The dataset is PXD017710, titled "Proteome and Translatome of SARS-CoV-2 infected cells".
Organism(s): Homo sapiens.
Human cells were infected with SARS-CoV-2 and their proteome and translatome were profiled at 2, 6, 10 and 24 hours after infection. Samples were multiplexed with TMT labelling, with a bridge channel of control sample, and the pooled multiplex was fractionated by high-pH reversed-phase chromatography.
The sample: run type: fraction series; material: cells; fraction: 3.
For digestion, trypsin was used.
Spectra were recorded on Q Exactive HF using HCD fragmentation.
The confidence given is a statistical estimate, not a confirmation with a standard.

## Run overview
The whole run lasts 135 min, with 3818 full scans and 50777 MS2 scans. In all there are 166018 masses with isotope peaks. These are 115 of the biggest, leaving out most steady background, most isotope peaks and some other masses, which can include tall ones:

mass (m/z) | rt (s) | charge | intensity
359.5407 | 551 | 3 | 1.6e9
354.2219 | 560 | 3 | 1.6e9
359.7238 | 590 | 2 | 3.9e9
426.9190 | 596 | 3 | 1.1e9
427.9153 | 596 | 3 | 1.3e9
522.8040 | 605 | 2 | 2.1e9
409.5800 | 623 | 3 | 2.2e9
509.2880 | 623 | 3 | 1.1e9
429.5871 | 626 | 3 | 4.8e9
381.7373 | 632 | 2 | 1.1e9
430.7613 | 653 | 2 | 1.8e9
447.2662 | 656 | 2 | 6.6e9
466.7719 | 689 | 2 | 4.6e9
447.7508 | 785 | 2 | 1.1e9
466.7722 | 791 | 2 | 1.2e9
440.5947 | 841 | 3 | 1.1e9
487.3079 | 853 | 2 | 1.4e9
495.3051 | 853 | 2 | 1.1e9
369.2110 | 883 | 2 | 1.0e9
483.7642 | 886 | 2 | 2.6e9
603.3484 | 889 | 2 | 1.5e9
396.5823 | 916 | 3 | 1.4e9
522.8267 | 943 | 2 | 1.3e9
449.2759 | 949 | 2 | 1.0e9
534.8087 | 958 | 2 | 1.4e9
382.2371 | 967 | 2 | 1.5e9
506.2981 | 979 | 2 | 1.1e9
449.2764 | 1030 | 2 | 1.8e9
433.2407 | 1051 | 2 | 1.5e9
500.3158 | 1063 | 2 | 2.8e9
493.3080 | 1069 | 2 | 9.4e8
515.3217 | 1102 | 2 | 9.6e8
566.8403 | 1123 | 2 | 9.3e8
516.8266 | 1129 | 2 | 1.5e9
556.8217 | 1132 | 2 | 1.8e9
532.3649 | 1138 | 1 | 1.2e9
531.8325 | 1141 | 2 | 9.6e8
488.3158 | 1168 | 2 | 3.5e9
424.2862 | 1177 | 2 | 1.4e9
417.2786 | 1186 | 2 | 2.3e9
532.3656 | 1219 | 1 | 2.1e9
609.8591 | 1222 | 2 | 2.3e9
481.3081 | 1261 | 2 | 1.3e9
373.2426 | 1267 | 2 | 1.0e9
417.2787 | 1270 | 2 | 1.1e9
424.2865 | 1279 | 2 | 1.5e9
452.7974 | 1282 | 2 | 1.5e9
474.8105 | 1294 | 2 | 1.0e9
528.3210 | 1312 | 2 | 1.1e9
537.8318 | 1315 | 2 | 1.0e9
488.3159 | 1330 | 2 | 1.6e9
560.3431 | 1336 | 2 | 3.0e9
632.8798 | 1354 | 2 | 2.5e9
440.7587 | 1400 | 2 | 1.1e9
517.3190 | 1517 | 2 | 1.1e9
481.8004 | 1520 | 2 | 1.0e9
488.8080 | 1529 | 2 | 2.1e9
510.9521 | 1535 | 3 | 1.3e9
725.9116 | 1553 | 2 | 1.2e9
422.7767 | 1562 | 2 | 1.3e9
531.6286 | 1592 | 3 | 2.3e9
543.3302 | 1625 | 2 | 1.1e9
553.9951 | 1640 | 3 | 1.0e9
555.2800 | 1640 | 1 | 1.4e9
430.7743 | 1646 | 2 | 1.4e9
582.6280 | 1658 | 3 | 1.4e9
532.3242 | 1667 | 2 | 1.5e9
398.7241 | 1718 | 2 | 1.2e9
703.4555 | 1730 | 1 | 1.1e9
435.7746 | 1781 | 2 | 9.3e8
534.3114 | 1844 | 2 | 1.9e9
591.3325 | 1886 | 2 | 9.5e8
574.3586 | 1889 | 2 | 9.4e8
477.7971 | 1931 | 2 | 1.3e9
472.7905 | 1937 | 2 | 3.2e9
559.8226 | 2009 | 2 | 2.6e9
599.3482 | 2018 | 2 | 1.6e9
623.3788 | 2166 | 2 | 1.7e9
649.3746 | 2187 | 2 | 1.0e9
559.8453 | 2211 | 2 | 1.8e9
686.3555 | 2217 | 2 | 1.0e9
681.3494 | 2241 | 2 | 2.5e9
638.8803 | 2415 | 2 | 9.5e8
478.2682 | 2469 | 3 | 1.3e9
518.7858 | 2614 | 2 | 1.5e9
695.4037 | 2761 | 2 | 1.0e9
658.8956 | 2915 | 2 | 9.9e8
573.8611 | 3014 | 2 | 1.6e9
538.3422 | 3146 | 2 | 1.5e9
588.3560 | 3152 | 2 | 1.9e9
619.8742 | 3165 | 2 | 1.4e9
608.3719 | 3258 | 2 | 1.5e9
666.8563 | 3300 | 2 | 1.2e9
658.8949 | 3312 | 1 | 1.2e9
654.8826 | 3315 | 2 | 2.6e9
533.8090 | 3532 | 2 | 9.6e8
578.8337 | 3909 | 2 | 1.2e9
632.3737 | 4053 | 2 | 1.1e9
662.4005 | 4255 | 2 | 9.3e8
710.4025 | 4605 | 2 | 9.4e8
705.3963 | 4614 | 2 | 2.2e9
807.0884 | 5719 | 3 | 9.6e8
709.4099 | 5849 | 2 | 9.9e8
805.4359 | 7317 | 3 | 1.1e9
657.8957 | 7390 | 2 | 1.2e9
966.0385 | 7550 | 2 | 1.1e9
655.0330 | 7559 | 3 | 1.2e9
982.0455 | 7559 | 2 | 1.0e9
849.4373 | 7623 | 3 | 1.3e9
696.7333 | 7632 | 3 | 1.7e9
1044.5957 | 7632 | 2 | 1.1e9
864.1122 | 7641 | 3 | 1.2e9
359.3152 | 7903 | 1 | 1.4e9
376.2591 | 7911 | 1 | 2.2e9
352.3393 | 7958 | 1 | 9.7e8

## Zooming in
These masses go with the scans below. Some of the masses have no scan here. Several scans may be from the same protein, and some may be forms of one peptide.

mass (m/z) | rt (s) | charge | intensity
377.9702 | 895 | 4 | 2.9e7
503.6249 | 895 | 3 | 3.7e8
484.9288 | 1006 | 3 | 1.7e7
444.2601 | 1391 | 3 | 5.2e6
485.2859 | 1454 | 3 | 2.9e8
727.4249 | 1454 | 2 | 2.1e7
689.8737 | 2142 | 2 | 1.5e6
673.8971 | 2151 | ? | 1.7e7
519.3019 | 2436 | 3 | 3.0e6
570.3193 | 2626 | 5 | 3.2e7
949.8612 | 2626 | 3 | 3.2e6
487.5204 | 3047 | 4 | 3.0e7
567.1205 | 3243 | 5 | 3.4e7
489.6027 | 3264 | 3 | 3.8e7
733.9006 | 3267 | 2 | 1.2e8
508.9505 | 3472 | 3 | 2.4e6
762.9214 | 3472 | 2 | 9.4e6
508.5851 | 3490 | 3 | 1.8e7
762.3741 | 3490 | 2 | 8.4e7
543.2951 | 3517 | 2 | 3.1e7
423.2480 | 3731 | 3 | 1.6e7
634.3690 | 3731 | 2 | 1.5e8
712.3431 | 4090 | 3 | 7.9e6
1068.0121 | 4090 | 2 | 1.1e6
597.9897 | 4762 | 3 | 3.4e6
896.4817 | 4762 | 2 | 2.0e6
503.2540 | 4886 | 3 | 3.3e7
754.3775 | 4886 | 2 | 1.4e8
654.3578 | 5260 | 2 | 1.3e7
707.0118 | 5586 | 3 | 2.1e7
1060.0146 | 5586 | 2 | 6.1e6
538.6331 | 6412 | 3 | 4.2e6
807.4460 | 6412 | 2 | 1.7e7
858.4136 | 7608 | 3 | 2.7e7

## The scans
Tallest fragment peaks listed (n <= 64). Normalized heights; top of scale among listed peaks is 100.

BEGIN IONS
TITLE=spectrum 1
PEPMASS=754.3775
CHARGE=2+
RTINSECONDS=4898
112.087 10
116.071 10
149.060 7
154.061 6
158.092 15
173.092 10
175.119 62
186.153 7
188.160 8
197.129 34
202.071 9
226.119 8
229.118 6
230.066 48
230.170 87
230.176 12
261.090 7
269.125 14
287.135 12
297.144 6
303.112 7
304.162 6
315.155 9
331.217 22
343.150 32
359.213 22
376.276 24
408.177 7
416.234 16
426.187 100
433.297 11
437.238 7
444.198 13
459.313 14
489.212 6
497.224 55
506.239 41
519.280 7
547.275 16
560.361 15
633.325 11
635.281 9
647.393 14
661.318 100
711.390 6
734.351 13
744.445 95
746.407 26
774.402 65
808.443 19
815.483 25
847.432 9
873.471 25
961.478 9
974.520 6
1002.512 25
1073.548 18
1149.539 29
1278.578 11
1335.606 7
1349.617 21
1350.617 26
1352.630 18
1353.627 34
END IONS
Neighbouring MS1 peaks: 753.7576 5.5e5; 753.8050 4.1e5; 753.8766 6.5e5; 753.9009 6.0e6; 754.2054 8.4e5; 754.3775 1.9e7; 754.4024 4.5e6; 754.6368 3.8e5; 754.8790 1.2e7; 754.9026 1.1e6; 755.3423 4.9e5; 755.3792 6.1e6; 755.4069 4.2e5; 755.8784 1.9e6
Suggested sequence: (+229.16)-EGMNIVEAMER (confidence 99%)
Source protein: Peptidyl-prolyl cis-trans isomerase A (PPIA, P62937)
Peak assignments: [(661.318, "b4"), (230.170, "cleaved tag"), (774.402, "b5"), (175.119, "y1"), (506.239, "y4"), (1149.539, "y10"), (746.407, "a5"), (873.471, "b6"), (1002.512, "b7"), (331.217, "a1"), (359.213, "b1"), (1073.548, "b8"), (416.234, "b2"), (547.275, "b3"), (158.092, "y1-NH3"), (734.351, "y6"), (287.135, "y2-NH3"), (633.325, "a4"), (112.087, "Imm-R-NH3"), (635.281, "y5"), (847.432, "y7"), (961.478, "y8"), (303.112, "GMN internal"), (519.280, "a3"), (489.212, "y4-NH3"), (974.520, "a7"), (304.162, "y2")]

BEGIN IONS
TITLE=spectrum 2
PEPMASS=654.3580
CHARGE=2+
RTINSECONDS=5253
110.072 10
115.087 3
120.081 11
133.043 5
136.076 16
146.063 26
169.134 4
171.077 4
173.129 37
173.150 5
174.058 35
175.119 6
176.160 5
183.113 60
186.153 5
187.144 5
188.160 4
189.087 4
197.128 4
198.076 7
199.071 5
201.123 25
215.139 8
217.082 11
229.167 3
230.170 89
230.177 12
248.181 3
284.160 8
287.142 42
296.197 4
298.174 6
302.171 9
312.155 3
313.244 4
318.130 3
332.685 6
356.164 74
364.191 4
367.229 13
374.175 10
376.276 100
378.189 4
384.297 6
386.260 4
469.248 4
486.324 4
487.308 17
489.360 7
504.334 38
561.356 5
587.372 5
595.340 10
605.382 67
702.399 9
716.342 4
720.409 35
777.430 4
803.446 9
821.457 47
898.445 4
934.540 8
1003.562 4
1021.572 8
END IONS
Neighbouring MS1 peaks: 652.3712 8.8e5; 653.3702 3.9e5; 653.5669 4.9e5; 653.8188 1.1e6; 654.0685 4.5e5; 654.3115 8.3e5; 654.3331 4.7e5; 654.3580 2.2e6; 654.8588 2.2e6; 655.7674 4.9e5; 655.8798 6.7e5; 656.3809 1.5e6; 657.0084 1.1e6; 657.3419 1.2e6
Suggested sequence: (+42.01)-MISLTDTQK(+229.16) (confidence 99%)
Source protein: Vesicle transport protein GOT1B (GOLT1B, Q9Y3E0)
Peak assignments: [(376.276, "y1"), (230.170, "cleaved tag"), (356.164, "b3-H2O"), (605.382, "y3"), (183.113, "IS-H2O internal"), (821.457, "y5"), (287.142, "b2"), (504.334, "y2"), (173.129, "IS-CO internal"), (720.409, "y4"), (174.058, "b1"), (146.063, "a1"), (201.123, "IS internal"), (487.308, "y2-NH3"), (217.082, "TD internal"), (374.175, "b3"), (803.446, "y5-H2O"), (702.399, "y4-H2O"), (302.171, "SLT internal"), (215.139, "LT internal"), (934.540, "y6"), (284.160, "SLT-H2O internal"), (1021.572, "y7"), (587.372, "y3-H2O"), (187.144, "LT-CO internal"), (199.071, "TD-H2O internal"), (469.248, "b4-H2O"), (486.324, "y2-H2O"), (1003.562, "y7-H2O"), (189.087, "TD-CO internal"), (197.128, "LT-H2O internal"), (318.130, "TDT internal")]

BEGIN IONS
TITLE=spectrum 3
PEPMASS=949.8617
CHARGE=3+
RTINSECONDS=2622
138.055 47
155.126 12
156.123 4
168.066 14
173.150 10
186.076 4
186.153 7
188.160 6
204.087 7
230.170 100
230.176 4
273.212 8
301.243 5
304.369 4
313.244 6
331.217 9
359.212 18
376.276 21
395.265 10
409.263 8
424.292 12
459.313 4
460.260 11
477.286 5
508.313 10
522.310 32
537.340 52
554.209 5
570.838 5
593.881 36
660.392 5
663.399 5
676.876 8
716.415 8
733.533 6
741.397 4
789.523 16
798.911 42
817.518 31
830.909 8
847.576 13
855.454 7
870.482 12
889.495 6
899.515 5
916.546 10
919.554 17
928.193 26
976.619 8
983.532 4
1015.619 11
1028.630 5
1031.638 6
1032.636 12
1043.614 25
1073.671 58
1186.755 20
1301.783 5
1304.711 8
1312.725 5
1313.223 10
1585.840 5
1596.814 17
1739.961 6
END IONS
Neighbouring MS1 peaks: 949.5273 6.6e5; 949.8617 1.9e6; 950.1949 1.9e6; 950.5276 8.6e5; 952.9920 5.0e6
Suggested sequence: (+229.16)-ETK(+229.16)PEPM(+15.99)EEDLPENK(+229.16)K(+229.16) selected as M+1 (confidence 99%)
Source protein: Stress-induced-phosphoprotein 1 (STIP1, P31948)
Peak assignments: [(230.170, "cleaved tag"), (1073.671, "y5"), (537.340, "y5^2+"), (593.881, "y6^2+"), (522.310, "b5^2+"), (817.518, "b3"), (928.193, "precursor-CH4SO^3+"), (1043.614, "b5"), (376.276, "y1"), (1186.755, "y6"), (359.212, "b1"), (1596.814, "b10-CH4SO"), (789.523, "a3"), (847.576, "y3"), (424.292, "y3^2+"), (1015.619, "a5"), (460.260, "b2"), (331.217, "a1"), (976.619, "y4"), (830.909, "b10^2+"), (409.263, "b3^2+"), (1739.961, "y11-CH4SO"), (733.533, "y2"), (1301.783, "y7"), (570.838, "b6^2+"), (459.313, "TK(+229.16) internal")]

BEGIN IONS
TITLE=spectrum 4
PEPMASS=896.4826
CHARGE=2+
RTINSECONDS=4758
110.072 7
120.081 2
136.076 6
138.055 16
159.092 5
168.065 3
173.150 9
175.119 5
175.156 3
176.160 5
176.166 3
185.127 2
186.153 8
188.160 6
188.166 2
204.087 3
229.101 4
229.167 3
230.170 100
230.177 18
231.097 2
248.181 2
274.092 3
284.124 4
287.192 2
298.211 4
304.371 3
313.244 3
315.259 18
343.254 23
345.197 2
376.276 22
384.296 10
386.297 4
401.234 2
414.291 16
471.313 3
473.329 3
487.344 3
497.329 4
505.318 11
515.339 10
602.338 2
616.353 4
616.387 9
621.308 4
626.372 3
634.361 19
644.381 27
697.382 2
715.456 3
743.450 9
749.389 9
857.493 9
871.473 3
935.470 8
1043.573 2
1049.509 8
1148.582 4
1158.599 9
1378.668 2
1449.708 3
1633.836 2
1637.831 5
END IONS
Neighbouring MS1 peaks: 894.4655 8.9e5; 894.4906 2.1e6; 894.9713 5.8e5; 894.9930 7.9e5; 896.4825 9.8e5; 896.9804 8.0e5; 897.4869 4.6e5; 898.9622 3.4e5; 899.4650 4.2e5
Suggested sequence: (+229.16)-LATEVNWDEEK(+229.16) (confidence 99%)
Source protein: DNA mismatch repair protein Mlh1 (MLH1, P40692)
Peak assignments: [(230.170, "cleaved tag"), (644.381, "b4"), (343.254, "b1"), (376.276, "y1"), (634.361, "y3"), (315.259, "a1"), (414.291, "b2"), (505.318, "y2"), (515.339, "b3"), (1158.599, "b8"), (857.493, "b6"), (743.450, "b5"), (749.389, "y4"), (616.387, "a4"), (935.470, "y5"), (1049.509, "y6"), (159.092, "Imm-W"), (616.353, "y3-H2O"), (497.329, "b3-H2O"), (1148.582, "y7"), (386.297, "a2"), (1449.708, "y10"), (715.456, "a5"), (487.344, "a3"), (626.372, "b4-H2O"), (1378.668, "y9"), (1043.573, "b7"), (231.097, "TE internal")]

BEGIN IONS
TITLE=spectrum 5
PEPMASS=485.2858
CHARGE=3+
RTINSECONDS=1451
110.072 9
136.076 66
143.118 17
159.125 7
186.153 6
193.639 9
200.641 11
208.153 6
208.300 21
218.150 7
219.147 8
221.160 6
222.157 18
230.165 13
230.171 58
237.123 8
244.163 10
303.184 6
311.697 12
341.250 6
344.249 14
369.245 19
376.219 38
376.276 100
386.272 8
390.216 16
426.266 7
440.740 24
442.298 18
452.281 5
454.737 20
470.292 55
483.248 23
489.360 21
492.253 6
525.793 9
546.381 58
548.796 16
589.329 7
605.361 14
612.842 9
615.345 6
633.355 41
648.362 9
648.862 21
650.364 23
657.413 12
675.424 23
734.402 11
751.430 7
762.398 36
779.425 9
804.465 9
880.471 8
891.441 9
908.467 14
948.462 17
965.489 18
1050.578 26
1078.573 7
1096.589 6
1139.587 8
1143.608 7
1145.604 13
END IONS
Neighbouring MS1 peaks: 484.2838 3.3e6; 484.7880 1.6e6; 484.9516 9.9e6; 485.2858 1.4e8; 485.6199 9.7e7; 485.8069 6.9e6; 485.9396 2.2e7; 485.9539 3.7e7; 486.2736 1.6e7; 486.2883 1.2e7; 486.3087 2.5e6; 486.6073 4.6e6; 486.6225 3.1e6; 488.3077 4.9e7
Suggested sequence: (+229.16)-RTYEEGLK(+229.16) (confidence 99%)
Source protein: Stress-induced-phosphoprotein 1 (STIP1, P31948)
Peak assignments: [(376.276, "y1"), (136.076, "Imm-Y"), (230.171, "cleaved tag"), (546.381, "y3"), (470.292, "b2-NH3"), (633.355, "b3-NH3"), (762.398, "b4-NH3"), (1050.578, "a7"), (483.248, "b6^2+"), (675.424, "y4"), (489.360, "y2"), (454.737, "b5^2+"), (965.489, "b6"), (948.462, "b6-NH3"), (390.216, "b4^2+"), (908.467, "b5"), (657.413, "y4-H2O"), (244.163, "b2^2+"), (779.425, "b4"), (891.441, "b5-NH3"), (193.639, "b1^2+"), (804.465, "y5"), (880.471, "a5"), (386.272, "b1"), (1078.573, "b7"), (751.430, "a4")]

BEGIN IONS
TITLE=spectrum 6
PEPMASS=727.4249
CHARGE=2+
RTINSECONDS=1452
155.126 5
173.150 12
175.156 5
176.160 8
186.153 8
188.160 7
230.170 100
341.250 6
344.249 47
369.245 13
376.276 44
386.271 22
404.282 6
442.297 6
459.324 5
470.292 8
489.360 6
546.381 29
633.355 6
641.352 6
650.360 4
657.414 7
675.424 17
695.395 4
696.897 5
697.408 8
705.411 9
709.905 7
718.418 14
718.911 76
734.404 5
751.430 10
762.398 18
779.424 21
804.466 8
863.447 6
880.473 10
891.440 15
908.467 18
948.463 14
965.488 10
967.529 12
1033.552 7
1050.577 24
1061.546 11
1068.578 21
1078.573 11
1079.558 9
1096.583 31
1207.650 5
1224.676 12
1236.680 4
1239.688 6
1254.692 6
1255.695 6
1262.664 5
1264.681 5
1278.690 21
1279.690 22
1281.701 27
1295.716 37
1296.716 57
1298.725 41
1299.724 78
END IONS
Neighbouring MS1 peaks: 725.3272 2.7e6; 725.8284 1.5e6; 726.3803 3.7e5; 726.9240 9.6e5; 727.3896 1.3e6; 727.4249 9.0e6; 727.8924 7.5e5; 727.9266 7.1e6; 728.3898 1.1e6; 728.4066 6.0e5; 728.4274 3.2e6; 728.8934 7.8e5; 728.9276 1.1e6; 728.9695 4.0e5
Same neutral mass as scan 5, at another charge and at about the same time. The peaks in common include scan 5's b5, b6, b7, y1, y2, y3, y4 and y5.
Suggested sequence: (+229.16)-RTYEEGLK(+229.16) (confidence 99%)
Source protein: Stress-induced-phosphoprotein 1 (STIP1, P31948)
Peak assignments: [(230.170, "cleaved tag"), (718.911, "precursor-NH3^2+"), (376.276, "y1"), (546.381, "y3"), (1050.577, "a7"), (386.271, "b1"), (1068.578, "y7"), (779.424, "b4"), (908.467, "b5"), (762.398, "b4-NH3"), (675.424, "y4"), (891.440, "b5-NH3"), (718.418, "precursor-H2O^2+"), (948.463, "b6-NH3"), (967.529, "y6"), (1061.546, "b7-NH3"), (1078.573, "b7"), (880.473, "a5"), (751.430, "a4"), (965.488, "b6"), (470.292, "b2-NH3"), (804.466, "y5"), (657.414, "y4-H2O"), (633.355, "b3-NH3"), (489.360, "y2"), (459.324, "a2")]

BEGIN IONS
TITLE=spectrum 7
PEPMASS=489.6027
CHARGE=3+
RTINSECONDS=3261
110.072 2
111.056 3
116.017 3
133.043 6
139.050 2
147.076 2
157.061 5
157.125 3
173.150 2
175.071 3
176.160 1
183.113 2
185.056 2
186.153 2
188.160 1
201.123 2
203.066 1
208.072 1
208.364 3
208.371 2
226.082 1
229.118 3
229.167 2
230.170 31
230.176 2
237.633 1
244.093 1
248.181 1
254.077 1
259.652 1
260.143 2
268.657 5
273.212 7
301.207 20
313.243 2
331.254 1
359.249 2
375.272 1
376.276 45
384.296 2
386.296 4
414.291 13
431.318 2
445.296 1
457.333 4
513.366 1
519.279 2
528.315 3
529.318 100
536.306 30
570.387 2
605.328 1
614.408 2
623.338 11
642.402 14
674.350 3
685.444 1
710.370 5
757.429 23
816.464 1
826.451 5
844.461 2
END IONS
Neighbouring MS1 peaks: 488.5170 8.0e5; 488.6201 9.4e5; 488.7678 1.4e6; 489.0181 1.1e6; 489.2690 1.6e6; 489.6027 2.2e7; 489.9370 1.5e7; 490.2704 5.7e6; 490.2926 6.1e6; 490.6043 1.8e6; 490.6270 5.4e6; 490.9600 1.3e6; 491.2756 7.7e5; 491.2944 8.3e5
Suggested sequence: (+229.16)-ALDLDSSC(+57.02)K(+229.16) (confidence 99%)
Source protein: Stress-induced-phosphoprotein 1 (STIP1, P31948)
Peak assignments: [(529.318, "b3"), (376.276, "y1"), (230.170, "cleaved tag"), (536.306, "y2"), (757.429, "b5"), (301.207, "b1"), (642.402, "b4"), (414.291, "b2"), (623.338, "y3"), (273.212, "a1"), (133.043, "Imm-C(cam)"), (826.451, "b6-H2O"), (268.657, "y2^2+"), (157.061, "SS-H2O internal"), (710.370, "y4"), (386.296, "a2"), (229.118, "LD internal"), (175.071, "SS internal"), (614.408, "a4"), (201.123, "LD-CO internal"), (260.143, "y2-NH3^2+"), (185.056, "DS-H2O internal"), (147.076, "SS-CO internal"), (519.279, "y2-NH3"), (844.461, "b6"), (359.249, "y1-NH3"), (605.328, "y3-H2O"), (203.066, "DS internal"), (816.464, "a6")]

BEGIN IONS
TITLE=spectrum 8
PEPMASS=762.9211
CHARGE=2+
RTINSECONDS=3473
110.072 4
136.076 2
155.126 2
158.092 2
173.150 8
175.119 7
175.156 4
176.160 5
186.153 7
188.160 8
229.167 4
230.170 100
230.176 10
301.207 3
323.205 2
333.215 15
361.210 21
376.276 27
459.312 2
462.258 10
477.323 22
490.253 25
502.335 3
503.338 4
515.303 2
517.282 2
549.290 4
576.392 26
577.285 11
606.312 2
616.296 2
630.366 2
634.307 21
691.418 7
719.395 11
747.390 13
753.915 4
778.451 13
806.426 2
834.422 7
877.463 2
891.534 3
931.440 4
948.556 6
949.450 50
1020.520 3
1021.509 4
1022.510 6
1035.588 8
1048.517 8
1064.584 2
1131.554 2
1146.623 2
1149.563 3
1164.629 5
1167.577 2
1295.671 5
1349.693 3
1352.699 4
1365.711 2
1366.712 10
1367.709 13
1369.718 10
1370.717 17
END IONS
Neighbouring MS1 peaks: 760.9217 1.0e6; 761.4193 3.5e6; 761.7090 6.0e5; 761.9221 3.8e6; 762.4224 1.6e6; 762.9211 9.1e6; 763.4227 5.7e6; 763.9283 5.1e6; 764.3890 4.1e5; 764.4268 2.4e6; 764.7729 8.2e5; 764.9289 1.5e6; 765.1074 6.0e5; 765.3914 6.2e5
Suggested sequence: (+229.16)-MESGLSDVTK(+229.16) (confidence 99%)
Source protein: Protein THEM6 (THEM6, Q8WUY1)
Peak assignments: [(230.170, "cleaved tag"), (949.450, "b7"), (376.276, "y1"), (576.392, "y3"), (490.253, "b2"), (477.323, "y2"), (634.307, "b4"), (361.210, "b1"), (333.215, "a1"), (747.390, "b5"), (778.451, "y5"), (719.395, "a5"), (577.285, "b3"), (462.258, "a2"), (1048.517, "b8"), (1035.588, "y8"), (691.418, "y4"), (834.422, "b6"), (948.556, "y7"), (1164.629, "y9"), (931.440, "b7-H2O"), (549.290, "a3"), (753.915, "precursor-H2O^2+"), (1149.563, "b9"), (891.534, "y6"), (1020.520, "a8"), (606.312, "a4"), (1146.623, "y9-H2O"), (806.426, "a6"), (459.312, "y2-H2O"), (616.296, "b4-H2O"), (1131.554, "b9-H2O")]

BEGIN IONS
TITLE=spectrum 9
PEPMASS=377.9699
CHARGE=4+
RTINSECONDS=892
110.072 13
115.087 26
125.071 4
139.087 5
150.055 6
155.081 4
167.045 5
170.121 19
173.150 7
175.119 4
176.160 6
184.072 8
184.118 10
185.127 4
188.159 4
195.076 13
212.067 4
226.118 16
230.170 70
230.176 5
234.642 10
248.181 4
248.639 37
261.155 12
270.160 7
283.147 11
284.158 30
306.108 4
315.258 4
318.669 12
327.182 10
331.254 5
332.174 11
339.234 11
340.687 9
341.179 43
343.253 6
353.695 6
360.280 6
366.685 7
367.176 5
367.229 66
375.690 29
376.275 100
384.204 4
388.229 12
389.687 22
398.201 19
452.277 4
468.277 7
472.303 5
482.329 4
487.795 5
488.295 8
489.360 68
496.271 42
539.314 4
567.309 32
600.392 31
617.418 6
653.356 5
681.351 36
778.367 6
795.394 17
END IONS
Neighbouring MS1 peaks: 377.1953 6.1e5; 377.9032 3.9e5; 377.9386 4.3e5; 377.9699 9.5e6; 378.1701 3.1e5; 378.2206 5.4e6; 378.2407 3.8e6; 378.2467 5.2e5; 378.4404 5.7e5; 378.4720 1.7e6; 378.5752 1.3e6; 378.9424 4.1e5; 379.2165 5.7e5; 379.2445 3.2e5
Suggested sequence: (+229.16)-HEANNPQLK(+229.16) (confidence 99%)
Source protein: Stress-induced-phosphoprotein 1 (STIP1, P31948)
Peak assignments: [(376.275, "y1"), (230.170, "cleaved tag"), (489.360, "y2"), (367.229, "b1"), (341.179, "b4^2+"), (496.271, "b2"), (248.639, "b2^2+"), (681.351, "b4"), (567.309, "b3"), (600.392, "y3-NH3"), (284.158, "b3^2+"), (389.687, "b5-NH3^2+"), (398.201, "b5^2+"), (795.394, "b5"), (226.118, "PQ internal"), (110.072, "Imm-H"), (339.234, "a1"), (332.174, "b4-H2O^2+"), (184.118, "b1^2+"), (468.277, "a2"), (617.418, "y3"), (778.367, "b5-NH3"), (653.356, "a4"), (539.314, "a3")]

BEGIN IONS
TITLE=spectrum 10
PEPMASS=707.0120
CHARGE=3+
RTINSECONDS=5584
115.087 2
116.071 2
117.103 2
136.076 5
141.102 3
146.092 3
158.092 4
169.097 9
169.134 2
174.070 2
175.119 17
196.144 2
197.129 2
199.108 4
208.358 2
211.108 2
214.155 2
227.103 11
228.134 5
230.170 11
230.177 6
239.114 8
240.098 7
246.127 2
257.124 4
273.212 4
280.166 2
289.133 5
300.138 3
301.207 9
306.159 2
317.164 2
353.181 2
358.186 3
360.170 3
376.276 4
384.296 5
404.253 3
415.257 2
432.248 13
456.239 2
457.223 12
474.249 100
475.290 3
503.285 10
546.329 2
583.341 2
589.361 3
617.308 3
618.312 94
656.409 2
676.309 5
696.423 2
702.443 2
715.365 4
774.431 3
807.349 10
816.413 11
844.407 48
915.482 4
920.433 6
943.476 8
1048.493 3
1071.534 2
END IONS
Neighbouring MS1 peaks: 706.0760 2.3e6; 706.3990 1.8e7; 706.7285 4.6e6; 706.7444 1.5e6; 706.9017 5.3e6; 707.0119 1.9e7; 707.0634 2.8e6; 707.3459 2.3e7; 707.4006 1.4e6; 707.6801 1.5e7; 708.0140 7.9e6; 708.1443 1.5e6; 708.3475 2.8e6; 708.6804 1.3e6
Suggested sequence: (+229.16)-AMADPEVQQIMSDPAMR (confidence 99%)
Source protein: Stress-induced-phosphoprotein 1 (STIP1, P31948)
Peak assignments: [(474.249, "y4"), (618.312, "b4"), (844.407, "b6"), (175.119, "y1"), (432.248, "b2"), (457.223, "y4-NH3"), (816.413, "a6"), (230.170, "cleaved tag"), (227.103, "PE internal"), (503.285, "b3"), (807.349, "y7"), (169.097, "PA internal"), (301.207, "b1"), (943.476, "b7"), (920.433, "y8"), (228.134, "VQ internal"), (289.133, "y2-NH3"), (676.309, "y6"), (257.124, "QQ internal"), (715.365, "b5"), (199.108, "PE-CO internal"), (158.092, "y1-NH3"), (273.212, "a1"), (915.482, "a7"), (141.102, "PA-CO internal"), (300.138, "PAM internal"), (475.290, "a3"), (360.170, "y3-NH3"), (1048.493, "y9"), (404.253, "a2"), (1071.534, "b8"), (306.159, "y2"), (456.239, "y4-H2O")]

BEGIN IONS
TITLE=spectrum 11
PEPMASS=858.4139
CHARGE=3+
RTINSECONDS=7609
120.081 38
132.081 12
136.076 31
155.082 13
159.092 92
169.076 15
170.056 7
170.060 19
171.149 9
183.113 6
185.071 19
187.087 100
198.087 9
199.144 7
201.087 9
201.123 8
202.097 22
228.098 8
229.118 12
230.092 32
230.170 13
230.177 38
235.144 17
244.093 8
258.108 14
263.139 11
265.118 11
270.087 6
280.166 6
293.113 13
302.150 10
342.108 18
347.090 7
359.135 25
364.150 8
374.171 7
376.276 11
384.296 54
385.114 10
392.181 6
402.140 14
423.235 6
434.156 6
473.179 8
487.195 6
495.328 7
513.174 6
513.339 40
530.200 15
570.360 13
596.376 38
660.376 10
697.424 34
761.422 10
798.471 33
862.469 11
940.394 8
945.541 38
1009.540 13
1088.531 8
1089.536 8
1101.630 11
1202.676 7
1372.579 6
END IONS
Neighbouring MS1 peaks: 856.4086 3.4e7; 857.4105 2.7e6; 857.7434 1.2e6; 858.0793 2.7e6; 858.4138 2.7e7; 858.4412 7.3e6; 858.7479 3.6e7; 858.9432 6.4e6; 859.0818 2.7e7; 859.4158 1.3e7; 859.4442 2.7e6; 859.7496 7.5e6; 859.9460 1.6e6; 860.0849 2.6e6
Suggested sequence: (+229.16)-GSC(+57.02)FHRIIPGFMC(+57.02)QGGDFTR selected as M+1 (confidence 55%) / none of these (confidence 45%)
Source protein: Peptidyl-prolyl cis-trans isomerase A (PPIA, P62937) (or a close relative), if the peptide is right
Peak assignments: [(120.081, "Imm-F"), (230.170, "cleaved tag"), (940.394, "y8"), (1372.579, "y12"), (423.235, "y3")]

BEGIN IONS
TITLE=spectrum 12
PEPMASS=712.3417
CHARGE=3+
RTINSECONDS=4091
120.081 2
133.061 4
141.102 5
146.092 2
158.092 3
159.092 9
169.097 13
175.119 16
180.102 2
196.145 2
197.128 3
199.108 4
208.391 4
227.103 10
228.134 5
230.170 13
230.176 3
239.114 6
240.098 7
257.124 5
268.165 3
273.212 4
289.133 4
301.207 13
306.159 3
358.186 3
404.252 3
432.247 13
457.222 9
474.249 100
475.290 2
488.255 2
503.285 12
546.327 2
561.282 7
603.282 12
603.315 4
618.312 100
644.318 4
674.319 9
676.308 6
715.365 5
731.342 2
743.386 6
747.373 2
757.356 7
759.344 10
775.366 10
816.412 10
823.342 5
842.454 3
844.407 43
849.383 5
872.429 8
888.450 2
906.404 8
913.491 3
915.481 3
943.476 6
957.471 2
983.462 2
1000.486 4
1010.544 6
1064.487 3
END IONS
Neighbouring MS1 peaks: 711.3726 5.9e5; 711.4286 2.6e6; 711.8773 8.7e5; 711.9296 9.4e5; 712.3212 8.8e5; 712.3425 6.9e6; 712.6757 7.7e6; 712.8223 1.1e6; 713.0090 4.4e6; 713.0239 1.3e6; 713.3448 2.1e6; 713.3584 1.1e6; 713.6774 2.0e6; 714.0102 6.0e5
Relative to scan 10, this peptide measures about 15.99 Da heavier. Shared peaks include scan 10's b4, b5, b6, b7, y1, y2, y4 and y6. Shifted by that mass: scan 10's y7 to 823.342, y9 to 1064.487.
Suggested sequence: (+229.16)-AMADPEVQQIM(+15.99)SDPAMR (confidence 99%)
Source protein: Stress-induced-phosphoprotein 1 (STIP1, P31948)
Peak assignments: [(474.249, "y4"), (618.312, "b4"), (844.407, "b6"), (175.119, "y1"), (301.207, "b1"), (432.247, "b2"), (169.097, "PA internal"), (230.170, "cleaved tag"), (503.285, "b3"), (759.344, "y7-CH4SO"), (816.412, "a6"), (227.103, "PE internal"), (457.222, "y4-NH3"), (872.429, "y8-CH4SO"), (943.476, "b7"), (676.308, "y6"), (823.342, "y7"), (228.134, "VQ internal"), (715.365, "b5"), (257.124, "QQ internal"), (141.102, "PA-CO internal"), (289.133, "y2-NH3"), (199.108, "PE-CO internal"), (273.212, "a1"), (1000.486, "y9-CH4SO"), (915.481, "a7"), (158.092, "y1-NH3"), (404.252, "a2"), (1064.487, "y9"), (306.159, "y2"), (475.290, "a3")]

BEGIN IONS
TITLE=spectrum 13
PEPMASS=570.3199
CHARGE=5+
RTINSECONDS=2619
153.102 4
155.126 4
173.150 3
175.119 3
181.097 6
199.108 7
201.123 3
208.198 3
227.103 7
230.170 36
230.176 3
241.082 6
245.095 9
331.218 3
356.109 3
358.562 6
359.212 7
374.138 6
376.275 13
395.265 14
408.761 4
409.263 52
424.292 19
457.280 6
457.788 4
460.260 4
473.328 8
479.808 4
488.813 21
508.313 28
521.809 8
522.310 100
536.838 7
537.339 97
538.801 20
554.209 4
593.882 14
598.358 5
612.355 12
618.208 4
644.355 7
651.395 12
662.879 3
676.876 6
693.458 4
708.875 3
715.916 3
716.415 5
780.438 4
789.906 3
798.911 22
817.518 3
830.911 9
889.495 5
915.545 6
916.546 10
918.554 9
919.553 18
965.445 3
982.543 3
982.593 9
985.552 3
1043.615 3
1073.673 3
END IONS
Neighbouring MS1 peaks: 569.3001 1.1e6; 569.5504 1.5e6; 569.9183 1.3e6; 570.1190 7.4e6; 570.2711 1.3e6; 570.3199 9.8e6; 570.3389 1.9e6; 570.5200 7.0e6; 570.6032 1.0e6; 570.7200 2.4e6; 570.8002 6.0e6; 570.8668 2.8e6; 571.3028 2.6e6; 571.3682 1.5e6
Suggested sequence: (+229.16)-ETK(+229.16)PEPM(+15.99)EEDLPENK(+229.16)K(+229.16) selected as M+1 (confidence 98%)
Source protein: Stress-induced-phosphoprotein 1 (STIP1, P31948)
Peak assignments: [(522.310, "b5^2+"), (537.339, "y5^2+"), (409.263, "b3^2+"), (230.170, "cleaved tag"), (488.813, "y4^2+"), (424.292, "y3^2+"), (593.882, "y6^2+"), (376.275, "y1"), (651.395, "y7^2+"), (245.095, "PM(+15.99) internal"), (830.911, "b10^2+"), (199.108, "PE-CO internal"), (227.103, "PE internal"), (359.212, "b1"), (644.355, "b7^2+"), (374.138, "EPM(+15.99) internal"), (358.562, "y5^3+"), (716.415, "y8^2+ isotope"), (618.208, "PM(+15.99)EED internal"), (457.788, "b4^2+"), (780.438, "y9^2+"), (479.808, "y4-H2O^2+"), (460.260, "b2"), (1043.615, "b5"), (817.518, "b3"), (1073.673, "y5"), (708.875, "b8^2+"), (331.218, "a1"), (715.916, "y8^2+")]

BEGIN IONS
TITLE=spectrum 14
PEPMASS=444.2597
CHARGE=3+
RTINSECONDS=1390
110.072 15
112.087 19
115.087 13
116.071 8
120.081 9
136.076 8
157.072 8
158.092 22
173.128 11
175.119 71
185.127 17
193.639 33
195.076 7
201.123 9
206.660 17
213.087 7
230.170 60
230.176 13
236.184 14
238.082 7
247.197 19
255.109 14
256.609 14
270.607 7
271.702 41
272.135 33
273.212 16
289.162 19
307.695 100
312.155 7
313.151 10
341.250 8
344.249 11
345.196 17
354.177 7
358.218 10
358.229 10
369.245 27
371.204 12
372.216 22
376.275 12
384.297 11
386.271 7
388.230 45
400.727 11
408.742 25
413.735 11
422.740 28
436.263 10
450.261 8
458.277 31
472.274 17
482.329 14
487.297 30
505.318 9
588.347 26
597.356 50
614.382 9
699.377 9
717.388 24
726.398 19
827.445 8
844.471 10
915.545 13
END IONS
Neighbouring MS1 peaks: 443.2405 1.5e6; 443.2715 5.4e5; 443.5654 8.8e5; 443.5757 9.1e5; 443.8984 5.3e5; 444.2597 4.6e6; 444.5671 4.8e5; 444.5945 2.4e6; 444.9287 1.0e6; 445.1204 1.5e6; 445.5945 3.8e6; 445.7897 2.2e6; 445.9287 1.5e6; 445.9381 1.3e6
Suggested sequence: (+229.16)-RLDETVVNR (confidence 99%)
Source protein: DNA mismatch repair protein Mlh1 (MLH1, P40692)
Peak assignments: [(307.695, "b3^2+"), (175.119, "y1"), (230.170, "cleaved tag"), (597.356, "b3-NH3"), (388.230, "y3"), (193.639, "b1^2+"), (272.135, "y2-NH3"), (487.297, "y4"), (422.740, "b5^2+"), (588.347, "y5"), (717.388, "y6"), (158.092, "y1-NH3"), (372.216, "b4^2+"), (289.162, "y2"), (112.087, "Imm-R-NH3"), (726.398, "b4-NH3"), (472.274, "b6^2+"), (482.329, "b2-NH3"), (371.204, "y3-NH3"), (413.735, "b5-H2O^2+"), (173.128, "TV-CO internal"), (844.471, "b5"), (614.382, "b3"), (201.123, "TV internal"), (699.377, "y6-H2O"), (827.445, "b5-NH3"), (386.271, "b1")]

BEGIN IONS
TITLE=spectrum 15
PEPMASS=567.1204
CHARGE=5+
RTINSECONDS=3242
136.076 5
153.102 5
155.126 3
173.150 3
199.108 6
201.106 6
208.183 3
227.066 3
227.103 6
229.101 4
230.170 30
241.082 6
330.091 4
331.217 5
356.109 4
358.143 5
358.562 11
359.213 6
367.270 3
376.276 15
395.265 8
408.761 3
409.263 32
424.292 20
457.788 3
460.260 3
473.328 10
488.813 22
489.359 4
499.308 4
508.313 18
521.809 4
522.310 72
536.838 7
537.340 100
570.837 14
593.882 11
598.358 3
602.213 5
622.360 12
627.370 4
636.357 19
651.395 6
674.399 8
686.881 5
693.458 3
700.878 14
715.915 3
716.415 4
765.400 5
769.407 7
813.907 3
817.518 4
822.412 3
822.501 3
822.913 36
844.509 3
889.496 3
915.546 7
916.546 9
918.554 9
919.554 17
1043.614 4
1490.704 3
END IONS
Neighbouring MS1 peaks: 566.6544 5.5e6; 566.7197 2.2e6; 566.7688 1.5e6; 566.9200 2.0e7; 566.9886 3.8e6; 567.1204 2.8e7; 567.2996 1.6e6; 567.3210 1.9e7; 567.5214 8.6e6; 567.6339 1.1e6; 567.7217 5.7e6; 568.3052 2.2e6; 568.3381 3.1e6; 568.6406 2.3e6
Suggested sequence: (+229.16)-ETK(+229.16)PEPMEEDLPENK(+229.16)K(+229.16) selected as M+1 (confidence 99%)
Source protein: Stress-induced-phosphoprotein 1 (STIP1, P31948)
Peak assignments: [(537.340, "y5^2+"), (522.310, "b5^2+"), (822.913, "b10^2+"), (409.263, "b3^2+"), (230.170, "cleaved tag"), (488.813, "y4^2+"), (424.292, "y3^2+"), (636.357, "b7^2+"), (376.276, "y1"), (700.878, "b8^2+"), (570.837, "b6^2+"), (358.562, "y5^3+"), (593.882, "y6^2+"), (199.108, "PE-CO internal"), (651.395, "y7^2+"), (359.213, "b1"), (227.103, "PE internal"), (201.106, "PM-CO internal"), (602.213, "PMEED internal"), (331.217, "a1"), (765.400, "b9^2+"), (358.143, "EPM internal"), (229.101, "PM internal"), (817.518, "b3"), (716.415, "y8^2+ isotope"), (1043.614, "b5"), (460.260, "b2"), (367.270, "y2^2+"), (715.915, "y8^2+"), (813.907, "b10-H2O^2+"), (457.788, "b4^2+")]

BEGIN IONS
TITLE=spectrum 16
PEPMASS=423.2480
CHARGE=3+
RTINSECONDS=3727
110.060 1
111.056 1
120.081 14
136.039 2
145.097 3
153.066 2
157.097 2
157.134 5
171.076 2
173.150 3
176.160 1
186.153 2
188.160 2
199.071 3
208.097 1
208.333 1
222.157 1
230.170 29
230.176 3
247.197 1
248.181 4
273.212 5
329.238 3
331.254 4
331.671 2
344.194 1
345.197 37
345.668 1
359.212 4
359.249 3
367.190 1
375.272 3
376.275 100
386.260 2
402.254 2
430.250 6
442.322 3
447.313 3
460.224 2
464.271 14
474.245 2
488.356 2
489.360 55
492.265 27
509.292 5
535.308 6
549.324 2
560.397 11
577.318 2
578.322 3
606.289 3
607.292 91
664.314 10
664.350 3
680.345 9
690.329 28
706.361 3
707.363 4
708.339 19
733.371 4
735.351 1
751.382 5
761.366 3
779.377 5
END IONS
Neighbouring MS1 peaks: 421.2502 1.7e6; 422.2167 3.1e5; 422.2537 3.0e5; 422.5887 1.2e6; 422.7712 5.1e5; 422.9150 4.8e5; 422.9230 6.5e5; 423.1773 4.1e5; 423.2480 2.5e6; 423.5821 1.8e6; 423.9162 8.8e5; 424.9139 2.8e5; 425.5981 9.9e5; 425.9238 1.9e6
Suggested sequence: (+229.16)-DFDTALK(+229.16) (confidence 99%)
Source protein: Stress-induced-phosphoprotein 1 (STIP1, P31948)
Peak assignments: [(376.275, "y1"), (607.292, "b3"), (489.360, "y2"), (345.197, "b1"), (230.170, "cleaved tag"), (690.329, "b4-H2O"), (492.265, "b2"), (708.339, "b4"), (464.271, "a2"), (120.081, "Imm-F"), (560.397, "y3"), (680.345, "a4"), (751.382, "a5"), (779.377, "b5"), (359.249, "y1-NH3"), (761.366, "b5-H2O")]

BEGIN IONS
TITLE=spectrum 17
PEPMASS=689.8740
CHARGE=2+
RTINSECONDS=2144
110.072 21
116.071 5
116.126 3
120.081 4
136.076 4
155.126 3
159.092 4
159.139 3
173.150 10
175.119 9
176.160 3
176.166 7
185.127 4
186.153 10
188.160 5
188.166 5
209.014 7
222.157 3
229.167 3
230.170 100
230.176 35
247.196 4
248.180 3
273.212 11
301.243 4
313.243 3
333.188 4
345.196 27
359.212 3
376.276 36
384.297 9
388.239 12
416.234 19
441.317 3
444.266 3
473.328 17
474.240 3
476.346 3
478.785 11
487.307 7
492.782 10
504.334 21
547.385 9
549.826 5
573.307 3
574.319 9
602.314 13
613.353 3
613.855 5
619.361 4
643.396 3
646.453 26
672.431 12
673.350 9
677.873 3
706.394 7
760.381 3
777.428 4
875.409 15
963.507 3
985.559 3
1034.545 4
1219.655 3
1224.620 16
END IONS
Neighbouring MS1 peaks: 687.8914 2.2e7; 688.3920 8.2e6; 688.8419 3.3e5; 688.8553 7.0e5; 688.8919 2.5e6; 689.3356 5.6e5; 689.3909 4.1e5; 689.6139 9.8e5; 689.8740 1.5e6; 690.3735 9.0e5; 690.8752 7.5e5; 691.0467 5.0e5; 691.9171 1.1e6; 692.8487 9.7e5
Suggested sequence: (+229.16)-DAWASDQK(+229.16) (confidence 99%)
Source protein: VPS35 endosomal protein-sorting factor-like (VPS35L, Q7Z3J2)
Peak assignments: [(230.170, "cleaved tag"), (376.276, "y1"), (345.196, "b1"), (504.334, "y2"), (416.234, "b2"), (875.409, "b6"), (602.314, "b3"), (388.239, "a2"), (574.319, "a3"), (673.350, "b4"), (487.307, "y2-NH3"), (706.394, "y4"), (1034.545, "y7"), (159.092, "Imm-W"), (777.428, "y5"), (619.361, "y3"), (963.507, "y6"), (760.381, "b5")]

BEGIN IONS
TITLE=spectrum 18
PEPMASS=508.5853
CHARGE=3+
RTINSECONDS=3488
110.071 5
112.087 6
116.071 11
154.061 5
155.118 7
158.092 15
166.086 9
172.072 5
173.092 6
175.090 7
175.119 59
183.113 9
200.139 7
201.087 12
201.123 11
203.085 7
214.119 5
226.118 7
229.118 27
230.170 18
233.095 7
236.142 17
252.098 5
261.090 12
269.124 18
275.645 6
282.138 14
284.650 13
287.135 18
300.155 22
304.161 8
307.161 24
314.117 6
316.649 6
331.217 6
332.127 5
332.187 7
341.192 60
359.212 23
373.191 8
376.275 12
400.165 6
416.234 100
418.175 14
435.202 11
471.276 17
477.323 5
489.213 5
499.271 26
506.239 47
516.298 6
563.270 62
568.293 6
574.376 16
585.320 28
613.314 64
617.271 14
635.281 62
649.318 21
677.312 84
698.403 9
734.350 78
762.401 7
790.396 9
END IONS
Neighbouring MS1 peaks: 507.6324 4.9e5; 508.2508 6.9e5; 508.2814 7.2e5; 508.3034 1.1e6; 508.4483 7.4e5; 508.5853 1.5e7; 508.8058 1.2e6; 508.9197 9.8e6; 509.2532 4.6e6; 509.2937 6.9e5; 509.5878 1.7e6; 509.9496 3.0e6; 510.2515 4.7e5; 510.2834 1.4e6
Compared with scan 1, the neutral mass is about 15.99 Da heavier. Shared peaks include scan 1's b1, b2, y1, y2, y4, y5 and y6. Moved by the same mass: that scan's b3 to 563.270, b4 to 677.312, b5 to 790.396.
Suggested sequence: (+229.16)-EGM(+15.99)NIVEAMER (confidence 99%)
Source protein: Peptidyl-prolyl cis-trans isomerase A (PPIA, P62937)
Peak assignments: [(416.234, "b2"), (677.312, "b4"), (734.350, "y6"), (613.314, "b4-CH4SO"), (563.270, "b3"), (635.281, "y5"), (175.119, "y1"), (506.239, "y4"), (229.118, "VE internal"), (499.271, "b3-CH4SO"), (359.212, "b1"), (300.155, "VEA internal"), (649.318, "a4"), (287.135, "y2-NH3"), (230.170, "cleaved tag"), (158.092, "y1-NH3"), (617.271, "y5-H2O"), (418.175, "y3-NH3"), (261.090, "ME internal"), (201.087, "EA internal"), (201.123, "VE-CO internal"), (435.202, "y3"), (790.396, "b5"), (304.161, "y2"), (233.095, "ME-CO internal"), (175.090, "AM-CO internal"), (762.401, "a5"), (203.085, "AM internal"), (173.092, "EA-CO internal"), (331.217, "a1"), (314.117, "EAM-H2O internal"), (112.087, "Imm-R-NH3"), (489.213, "y4-NH3"), (332.127, "EAM internal")]

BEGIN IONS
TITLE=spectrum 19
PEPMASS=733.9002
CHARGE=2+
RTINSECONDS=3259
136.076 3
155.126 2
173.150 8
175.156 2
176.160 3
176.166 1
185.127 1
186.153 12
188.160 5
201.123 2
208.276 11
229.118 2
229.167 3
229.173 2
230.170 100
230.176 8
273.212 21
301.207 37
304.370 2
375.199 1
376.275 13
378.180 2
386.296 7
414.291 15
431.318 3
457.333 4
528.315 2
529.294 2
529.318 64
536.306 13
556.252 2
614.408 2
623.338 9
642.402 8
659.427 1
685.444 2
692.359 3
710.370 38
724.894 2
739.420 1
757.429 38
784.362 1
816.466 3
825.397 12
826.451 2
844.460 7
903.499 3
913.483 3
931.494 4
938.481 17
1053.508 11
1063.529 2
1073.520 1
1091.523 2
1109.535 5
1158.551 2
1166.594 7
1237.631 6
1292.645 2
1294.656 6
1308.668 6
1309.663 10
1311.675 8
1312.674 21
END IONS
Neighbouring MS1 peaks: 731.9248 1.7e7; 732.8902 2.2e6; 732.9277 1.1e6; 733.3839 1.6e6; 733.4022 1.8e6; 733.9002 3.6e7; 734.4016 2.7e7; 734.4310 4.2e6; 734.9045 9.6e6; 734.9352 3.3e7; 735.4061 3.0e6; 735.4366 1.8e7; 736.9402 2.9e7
Same neutral mass as scan 7, at another charge and at about the same time. The peaks in common include scan 7's b3, b4, b5, b6, y1, y2, y3 and y4.
Suggested sequence: (+229.16)-ALDLDSSC(+57.02)K(+229.16) (confidence 99%)
Source protein: Stress-induced-phosphoprotein 1 (STIP1, P31948)
Peak assignments: [(230.170, "cleaved tag"), (529.318, "b3"), (757.429, "b5"), (710.370, "y4"), (301.207, "b1"), (273.212, "a1"), (938.481, "y6"), (414.291, "b2"), (536.306, "y2"), (376.275, "y1"), (825.397, "y5"), (1053.508, "y7"), (623.338, "y3"), (642.402, "b4"), (844.460, "b6"), (386.296, "a2"), (1166.594, "y8"), (931.494, "b7"), (692.359, "y4-H2O"), (903.499, "a7"), (913.483, "b7-H2O"), (816.466, "a6"), (229.118, "LD internal"), (1063.529, "a8"), (724.894, "precursor-H2O^2+"), (1091.523, "b8"), (614.408, "a4"), (826.451, "b6-H2O"), (201.123, "LD-CO internal"), (1073.520, "b8-H2O"), (739.420, "b5-H2O")]

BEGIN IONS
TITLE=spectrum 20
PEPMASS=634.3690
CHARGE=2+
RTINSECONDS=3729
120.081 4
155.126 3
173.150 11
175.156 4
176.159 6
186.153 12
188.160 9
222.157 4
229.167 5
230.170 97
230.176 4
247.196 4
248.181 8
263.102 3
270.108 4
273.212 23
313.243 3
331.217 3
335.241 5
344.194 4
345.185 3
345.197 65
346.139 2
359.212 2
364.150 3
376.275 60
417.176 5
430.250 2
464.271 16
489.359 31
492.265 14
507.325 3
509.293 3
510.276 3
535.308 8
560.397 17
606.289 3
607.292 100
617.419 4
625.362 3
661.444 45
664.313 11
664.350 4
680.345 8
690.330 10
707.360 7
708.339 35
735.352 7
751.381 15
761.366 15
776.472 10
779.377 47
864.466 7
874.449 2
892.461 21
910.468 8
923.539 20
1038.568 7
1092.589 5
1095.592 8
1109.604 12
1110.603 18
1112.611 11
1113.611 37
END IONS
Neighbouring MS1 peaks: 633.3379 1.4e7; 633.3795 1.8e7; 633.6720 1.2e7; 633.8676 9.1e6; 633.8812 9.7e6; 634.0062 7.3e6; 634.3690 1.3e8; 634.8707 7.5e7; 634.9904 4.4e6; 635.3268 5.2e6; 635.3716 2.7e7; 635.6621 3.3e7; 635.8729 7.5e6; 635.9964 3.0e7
The same neutral mass as scan 16, at another charge and at about the same time. Shared peaks include scan 16's b1, b2, b3, b4, b5, y1, y2 and y3.
Suggested sequence: (+229.16)-DFDTALK(+229.16) (confidence 99%)
Source protein: Stress-induced-phosphoprotein 1 (STIP1, P31948)
Peak assignments: [(607.292, "b3"), (230.170, "cleaved tag"), (345.197, "b1"), (376.275, "y1"), (779.377, "b5"), (661.444, "y4"), (708.339, "b4"), (489.359, "y2"), (892.461, "b6"), (923.539, "y6"), (560.397, "y3"), (464.271, "a2"), (761.366, "b5-H2O"), (751.381, "a5"), (492.265, "b2"), (776.472, "y5"), (690.330, "b4-H2O"), (680.345, "a4"), (864.466, "a6"), (120.081, "Imm-F"), (625.362, "precursor-H2O^2+"), (263.102, "FD internal"), (364.150, "FDT internal"), (874.449, "b6-H2O"), (346.139, "FDT-H2O internal")]

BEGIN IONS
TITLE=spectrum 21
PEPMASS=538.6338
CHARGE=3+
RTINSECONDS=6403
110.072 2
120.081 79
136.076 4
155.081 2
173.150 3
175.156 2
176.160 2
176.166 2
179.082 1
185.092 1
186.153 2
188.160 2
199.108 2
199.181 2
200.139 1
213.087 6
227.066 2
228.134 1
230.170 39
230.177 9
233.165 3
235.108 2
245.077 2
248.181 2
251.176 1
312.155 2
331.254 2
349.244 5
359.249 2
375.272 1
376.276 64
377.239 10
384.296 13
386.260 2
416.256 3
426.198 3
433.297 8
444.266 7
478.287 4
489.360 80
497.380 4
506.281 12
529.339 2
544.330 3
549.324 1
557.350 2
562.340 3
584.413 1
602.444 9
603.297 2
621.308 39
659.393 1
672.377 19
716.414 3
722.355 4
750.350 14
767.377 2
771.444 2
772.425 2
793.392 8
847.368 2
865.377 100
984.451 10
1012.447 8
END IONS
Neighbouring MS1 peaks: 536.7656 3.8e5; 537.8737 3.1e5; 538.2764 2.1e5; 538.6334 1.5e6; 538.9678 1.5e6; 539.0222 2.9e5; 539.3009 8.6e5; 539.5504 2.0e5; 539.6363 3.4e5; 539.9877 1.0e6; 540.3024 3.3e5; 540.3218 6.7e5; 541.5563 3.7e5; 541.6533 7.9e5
Suggested sequence: (+229.16)-FEDEN(+0.98)FILK(+229.16) (confidence 99%)
Source protein: Peptidyl-prolyl cis-trans isomerase A (PPIA, P62937)
Peak assignments: [(865.377, "b5"), (489.360, "y2"), (120.081, "Imm-F"), (376.276, "y1"), (621.308, "b3"), (230.170, "cleaved tag"), (750.350, "b4"), (506.281, "b2"), (377.239, "b1"), (984.451, "a6"), (602.444, "y3"), (1012.447, "b6"), (349.244, "a1"), (722.355, "a4"), (478.287, "a2"), (603.297, "b3-H2O"), (245.077, "ED internal"), (847.368, "b5-H2O"), (359.249, "y1-NH3"), (227.066, "ED-H2O internal")]

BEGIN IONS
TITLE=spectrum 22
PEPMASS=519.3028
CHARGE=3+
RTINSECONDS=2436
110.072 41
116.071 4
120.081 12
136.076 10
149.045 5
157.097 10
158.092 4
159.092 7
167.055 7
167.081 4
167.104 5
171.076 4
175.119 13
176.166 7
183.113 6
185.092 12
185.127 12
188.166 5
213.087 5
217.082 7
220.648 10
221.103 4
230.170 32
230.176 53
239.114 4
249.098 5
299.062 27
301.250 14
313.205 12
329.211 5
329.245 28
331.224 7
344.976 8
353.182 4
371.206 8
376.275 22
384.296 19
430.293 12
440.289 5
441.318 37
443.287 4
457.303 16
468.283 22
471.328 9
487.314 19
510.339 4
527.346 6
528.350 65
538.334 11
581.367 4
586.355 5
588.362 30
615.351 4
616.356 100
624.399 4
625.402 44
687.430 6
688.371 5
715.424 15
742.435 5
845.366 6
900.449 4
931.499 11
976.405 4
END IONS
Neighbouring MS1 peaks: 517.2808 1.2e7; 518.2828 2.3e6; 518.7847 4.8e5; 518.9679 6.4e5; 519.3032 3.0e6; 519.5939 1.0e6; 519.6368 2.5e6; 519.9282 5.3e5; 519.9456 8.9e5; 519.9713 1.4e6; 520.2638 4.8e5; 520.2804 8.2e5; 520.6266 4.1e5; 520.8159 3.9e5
Suggested sequence: unassigned

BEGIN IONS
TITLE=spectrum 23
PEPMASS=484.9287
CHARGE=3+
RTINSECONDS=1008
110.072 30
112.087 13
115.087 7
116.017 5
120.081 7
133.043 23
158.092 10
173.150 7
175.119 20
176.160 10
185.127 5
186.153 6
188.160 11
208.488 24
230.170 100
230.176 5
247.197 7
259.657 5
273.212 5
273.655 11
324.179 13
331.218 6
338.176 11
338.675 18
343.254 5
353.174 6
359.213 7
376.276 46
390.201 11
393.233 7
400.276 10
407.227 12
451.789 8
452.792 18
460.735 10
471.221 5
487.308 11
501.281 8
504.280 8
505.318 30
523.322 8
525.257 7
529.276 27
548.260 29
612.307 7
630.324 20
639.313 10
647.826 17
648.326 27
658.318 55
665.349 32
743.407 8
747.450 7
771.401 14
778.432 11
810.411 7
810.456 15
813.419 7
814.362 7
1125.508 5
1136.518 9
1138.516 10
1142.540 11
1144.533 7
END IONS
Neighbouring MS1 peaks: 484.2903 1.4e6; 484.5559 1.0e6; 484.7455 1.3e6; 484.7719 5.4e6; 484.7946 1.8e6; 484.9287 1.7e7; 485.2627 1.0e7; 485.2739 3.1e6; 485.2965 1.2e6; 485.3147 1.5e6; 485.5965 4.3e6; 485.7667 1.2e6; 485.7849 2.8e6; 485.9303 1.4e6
Suggested sequence: (+229.16)-C(+57.02)RELC(+57.02)EK(+229.16) (confidence 99%)
Source protein: Stress-induced-phosphoprotein 1 (STIP1, P31948)
Peak assignments: [(230.170, "cleaved tag"), (658.318, "b3-NH3"), (376.276, "y1"), (665.349, "y3"), (505.318, "y2"), (648.326, "y3-NH3"), (529.276, "b2-NH3"), (133.043, "Imm-C(cam)"), (771.401, "b4-NH3"), (112.087, "Imm-R-NH3"), (390.201, "b1"), (273.655, "b2^2+"), (487.308, "y2-H2O"), (778.432, "y4"), (338.176, "b3^2+")]

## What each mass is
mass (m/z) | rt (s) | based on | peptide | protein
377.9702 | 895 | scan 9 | (+229.16)-HEANNPQLK(+229.16) | STIP1
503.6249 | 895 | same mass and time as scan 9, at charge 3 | (+229.16)-HEANNPQLK(+229.16) | STIP1
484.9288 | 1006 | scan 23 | (+229.16)-C(+57.02)RELC(+57.02)EK(+229.16) | STIP1
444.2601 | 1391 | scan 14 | (+229.16)-RLDETVVNR | MLH1
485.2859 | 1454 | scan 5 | (+229.16)-RTYEEGLK(+229.16) | STIP1
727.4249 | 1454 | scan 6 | (+229.16)-RTYEEGLK(+229.16) | STIP1
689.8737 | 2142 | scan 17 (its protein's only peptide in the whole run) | (+229.16)-DAWASDQK(+229.16) | VPS35L (rests on one peptide)
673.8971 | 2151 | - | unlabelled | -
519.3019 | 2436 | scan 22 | unlabelled | -
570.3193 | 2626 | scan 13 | (+229.16)-ETK(+229.16)PEPM(+15.99)EEDLPENK(+229.16)K(+229.16) selected as M+1 | STIP1
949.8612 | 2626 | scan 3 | (+229.16)-ETK(+229.16)PEPM(+15.99)EEDLPENK(+229.16)K(+229.16) selected as M+1 | STIP1
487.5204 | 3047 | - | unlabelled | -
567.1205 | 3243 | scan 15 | (+229.16)-ETK(+229.16)PEPMEEDLPENK(+229.16)K(+229.16) selected as M+1 | STIP1
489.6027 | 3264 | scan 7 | (+229.16)-ALDLDSSC(+57.02)K(+229.16) | STIP1
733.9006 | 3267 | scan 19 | (+229.16)-ALDLDSSC(+57.02)K(+229.16) | STIP1
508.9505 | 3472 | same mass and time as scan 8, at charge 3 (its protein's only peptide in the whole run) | (+229.16)-MESGLSDVTK(+229.16) | THEM6 (rests on one peptide)
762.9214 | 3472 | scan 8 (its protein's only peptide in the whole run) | (+229.16)-MESGLSDVTK(+229.16) | THEM6 (rests on one peptide)
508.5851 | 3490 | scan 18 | (+229.16)-EGM(+15.99)NIVEAMER | PPIA
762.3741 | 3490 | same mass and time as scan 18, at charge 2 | (+229.16)-EGM(+15.99)NIVEAMER | PPIA
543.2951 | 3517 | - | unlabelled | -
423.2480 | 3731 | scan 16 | (+229.16)-DFDTALK(+229.16) | STIP1
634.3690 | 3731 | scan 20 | (+229.16)-DFDTALK(+229.16) | STIP1
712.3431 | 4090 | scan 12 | (+229.16)-AMADPEVQQIM(+15.99)SDPAMR | STIP1
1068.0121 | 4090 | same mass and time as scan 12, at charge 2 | (+229.16)-AMADPEVQQIM(+15.99)SDPAMR | STIP1
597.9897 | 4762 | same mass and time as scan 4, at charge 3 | (+229.16)-LATEVNWDEEK(+229.16) | MLH1
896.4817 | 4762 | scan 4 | (+229.16)-LATEVNWDEEK(+229.16) | MLH1
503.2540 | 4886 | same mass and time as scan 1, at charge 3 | (+229.16)-EGMNIVEAMER | PPIA
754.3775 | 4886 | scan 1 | (+229.16)-EGMNIVEAMER | PPIA
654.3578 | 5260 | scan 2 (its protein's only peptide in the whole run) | (+42.01)-MISLTDTQK(+229.16) | GOLT1B (rests on one peptide)
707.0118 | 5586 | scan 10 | (+229.16)-AMADPEVQQIMSDPAMR | STIP1
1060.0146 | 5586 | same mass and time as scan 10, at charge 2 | (+229.16)-AMADPEVQQIMSDPAMR | STIP1
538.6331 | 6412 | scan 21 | (+229.16)-FEDEN(+0.98)FILK(+229.16) | PPIA
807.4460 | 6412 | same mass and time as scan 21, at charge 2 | (+229.16)-FEDEN(+0.98)FILK(+229.16) | PPIA
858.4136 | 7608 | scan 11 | (+229.16)-GSC(+57.02)FHRIIPGFMC(+57.02)QGGDFTR selected as M+1 (uncertain) | PPIA (or a close relative), if the peptide is right

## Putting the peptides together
- Scans 1, 18 and 21: 2 peptides of Peptidyl-prolyl cis-trans isomerase A (PPIA, P62937). These scans cover residues 83-91 and 134-144 of its 165 residues. Scan 11 may belong here too.
- Scans 3, 5, 6, 7, 9, 10, 12, 13, 15, 16, 19, 20 and 23: 7 peptides of Stress-induced-phosphoprotein 1 (STIP1, P31948). These scans cover residues 93-109, 208-223, 240-246, 278-284, 454-462 and 489-505 of its 543 residues.
- Scans 4 and 14: 2 peptides of DNA mismatch repair protein Mlh1 (MLH1, P40692). These scans cover residues 10-18 and 660-670 of its 756 residues.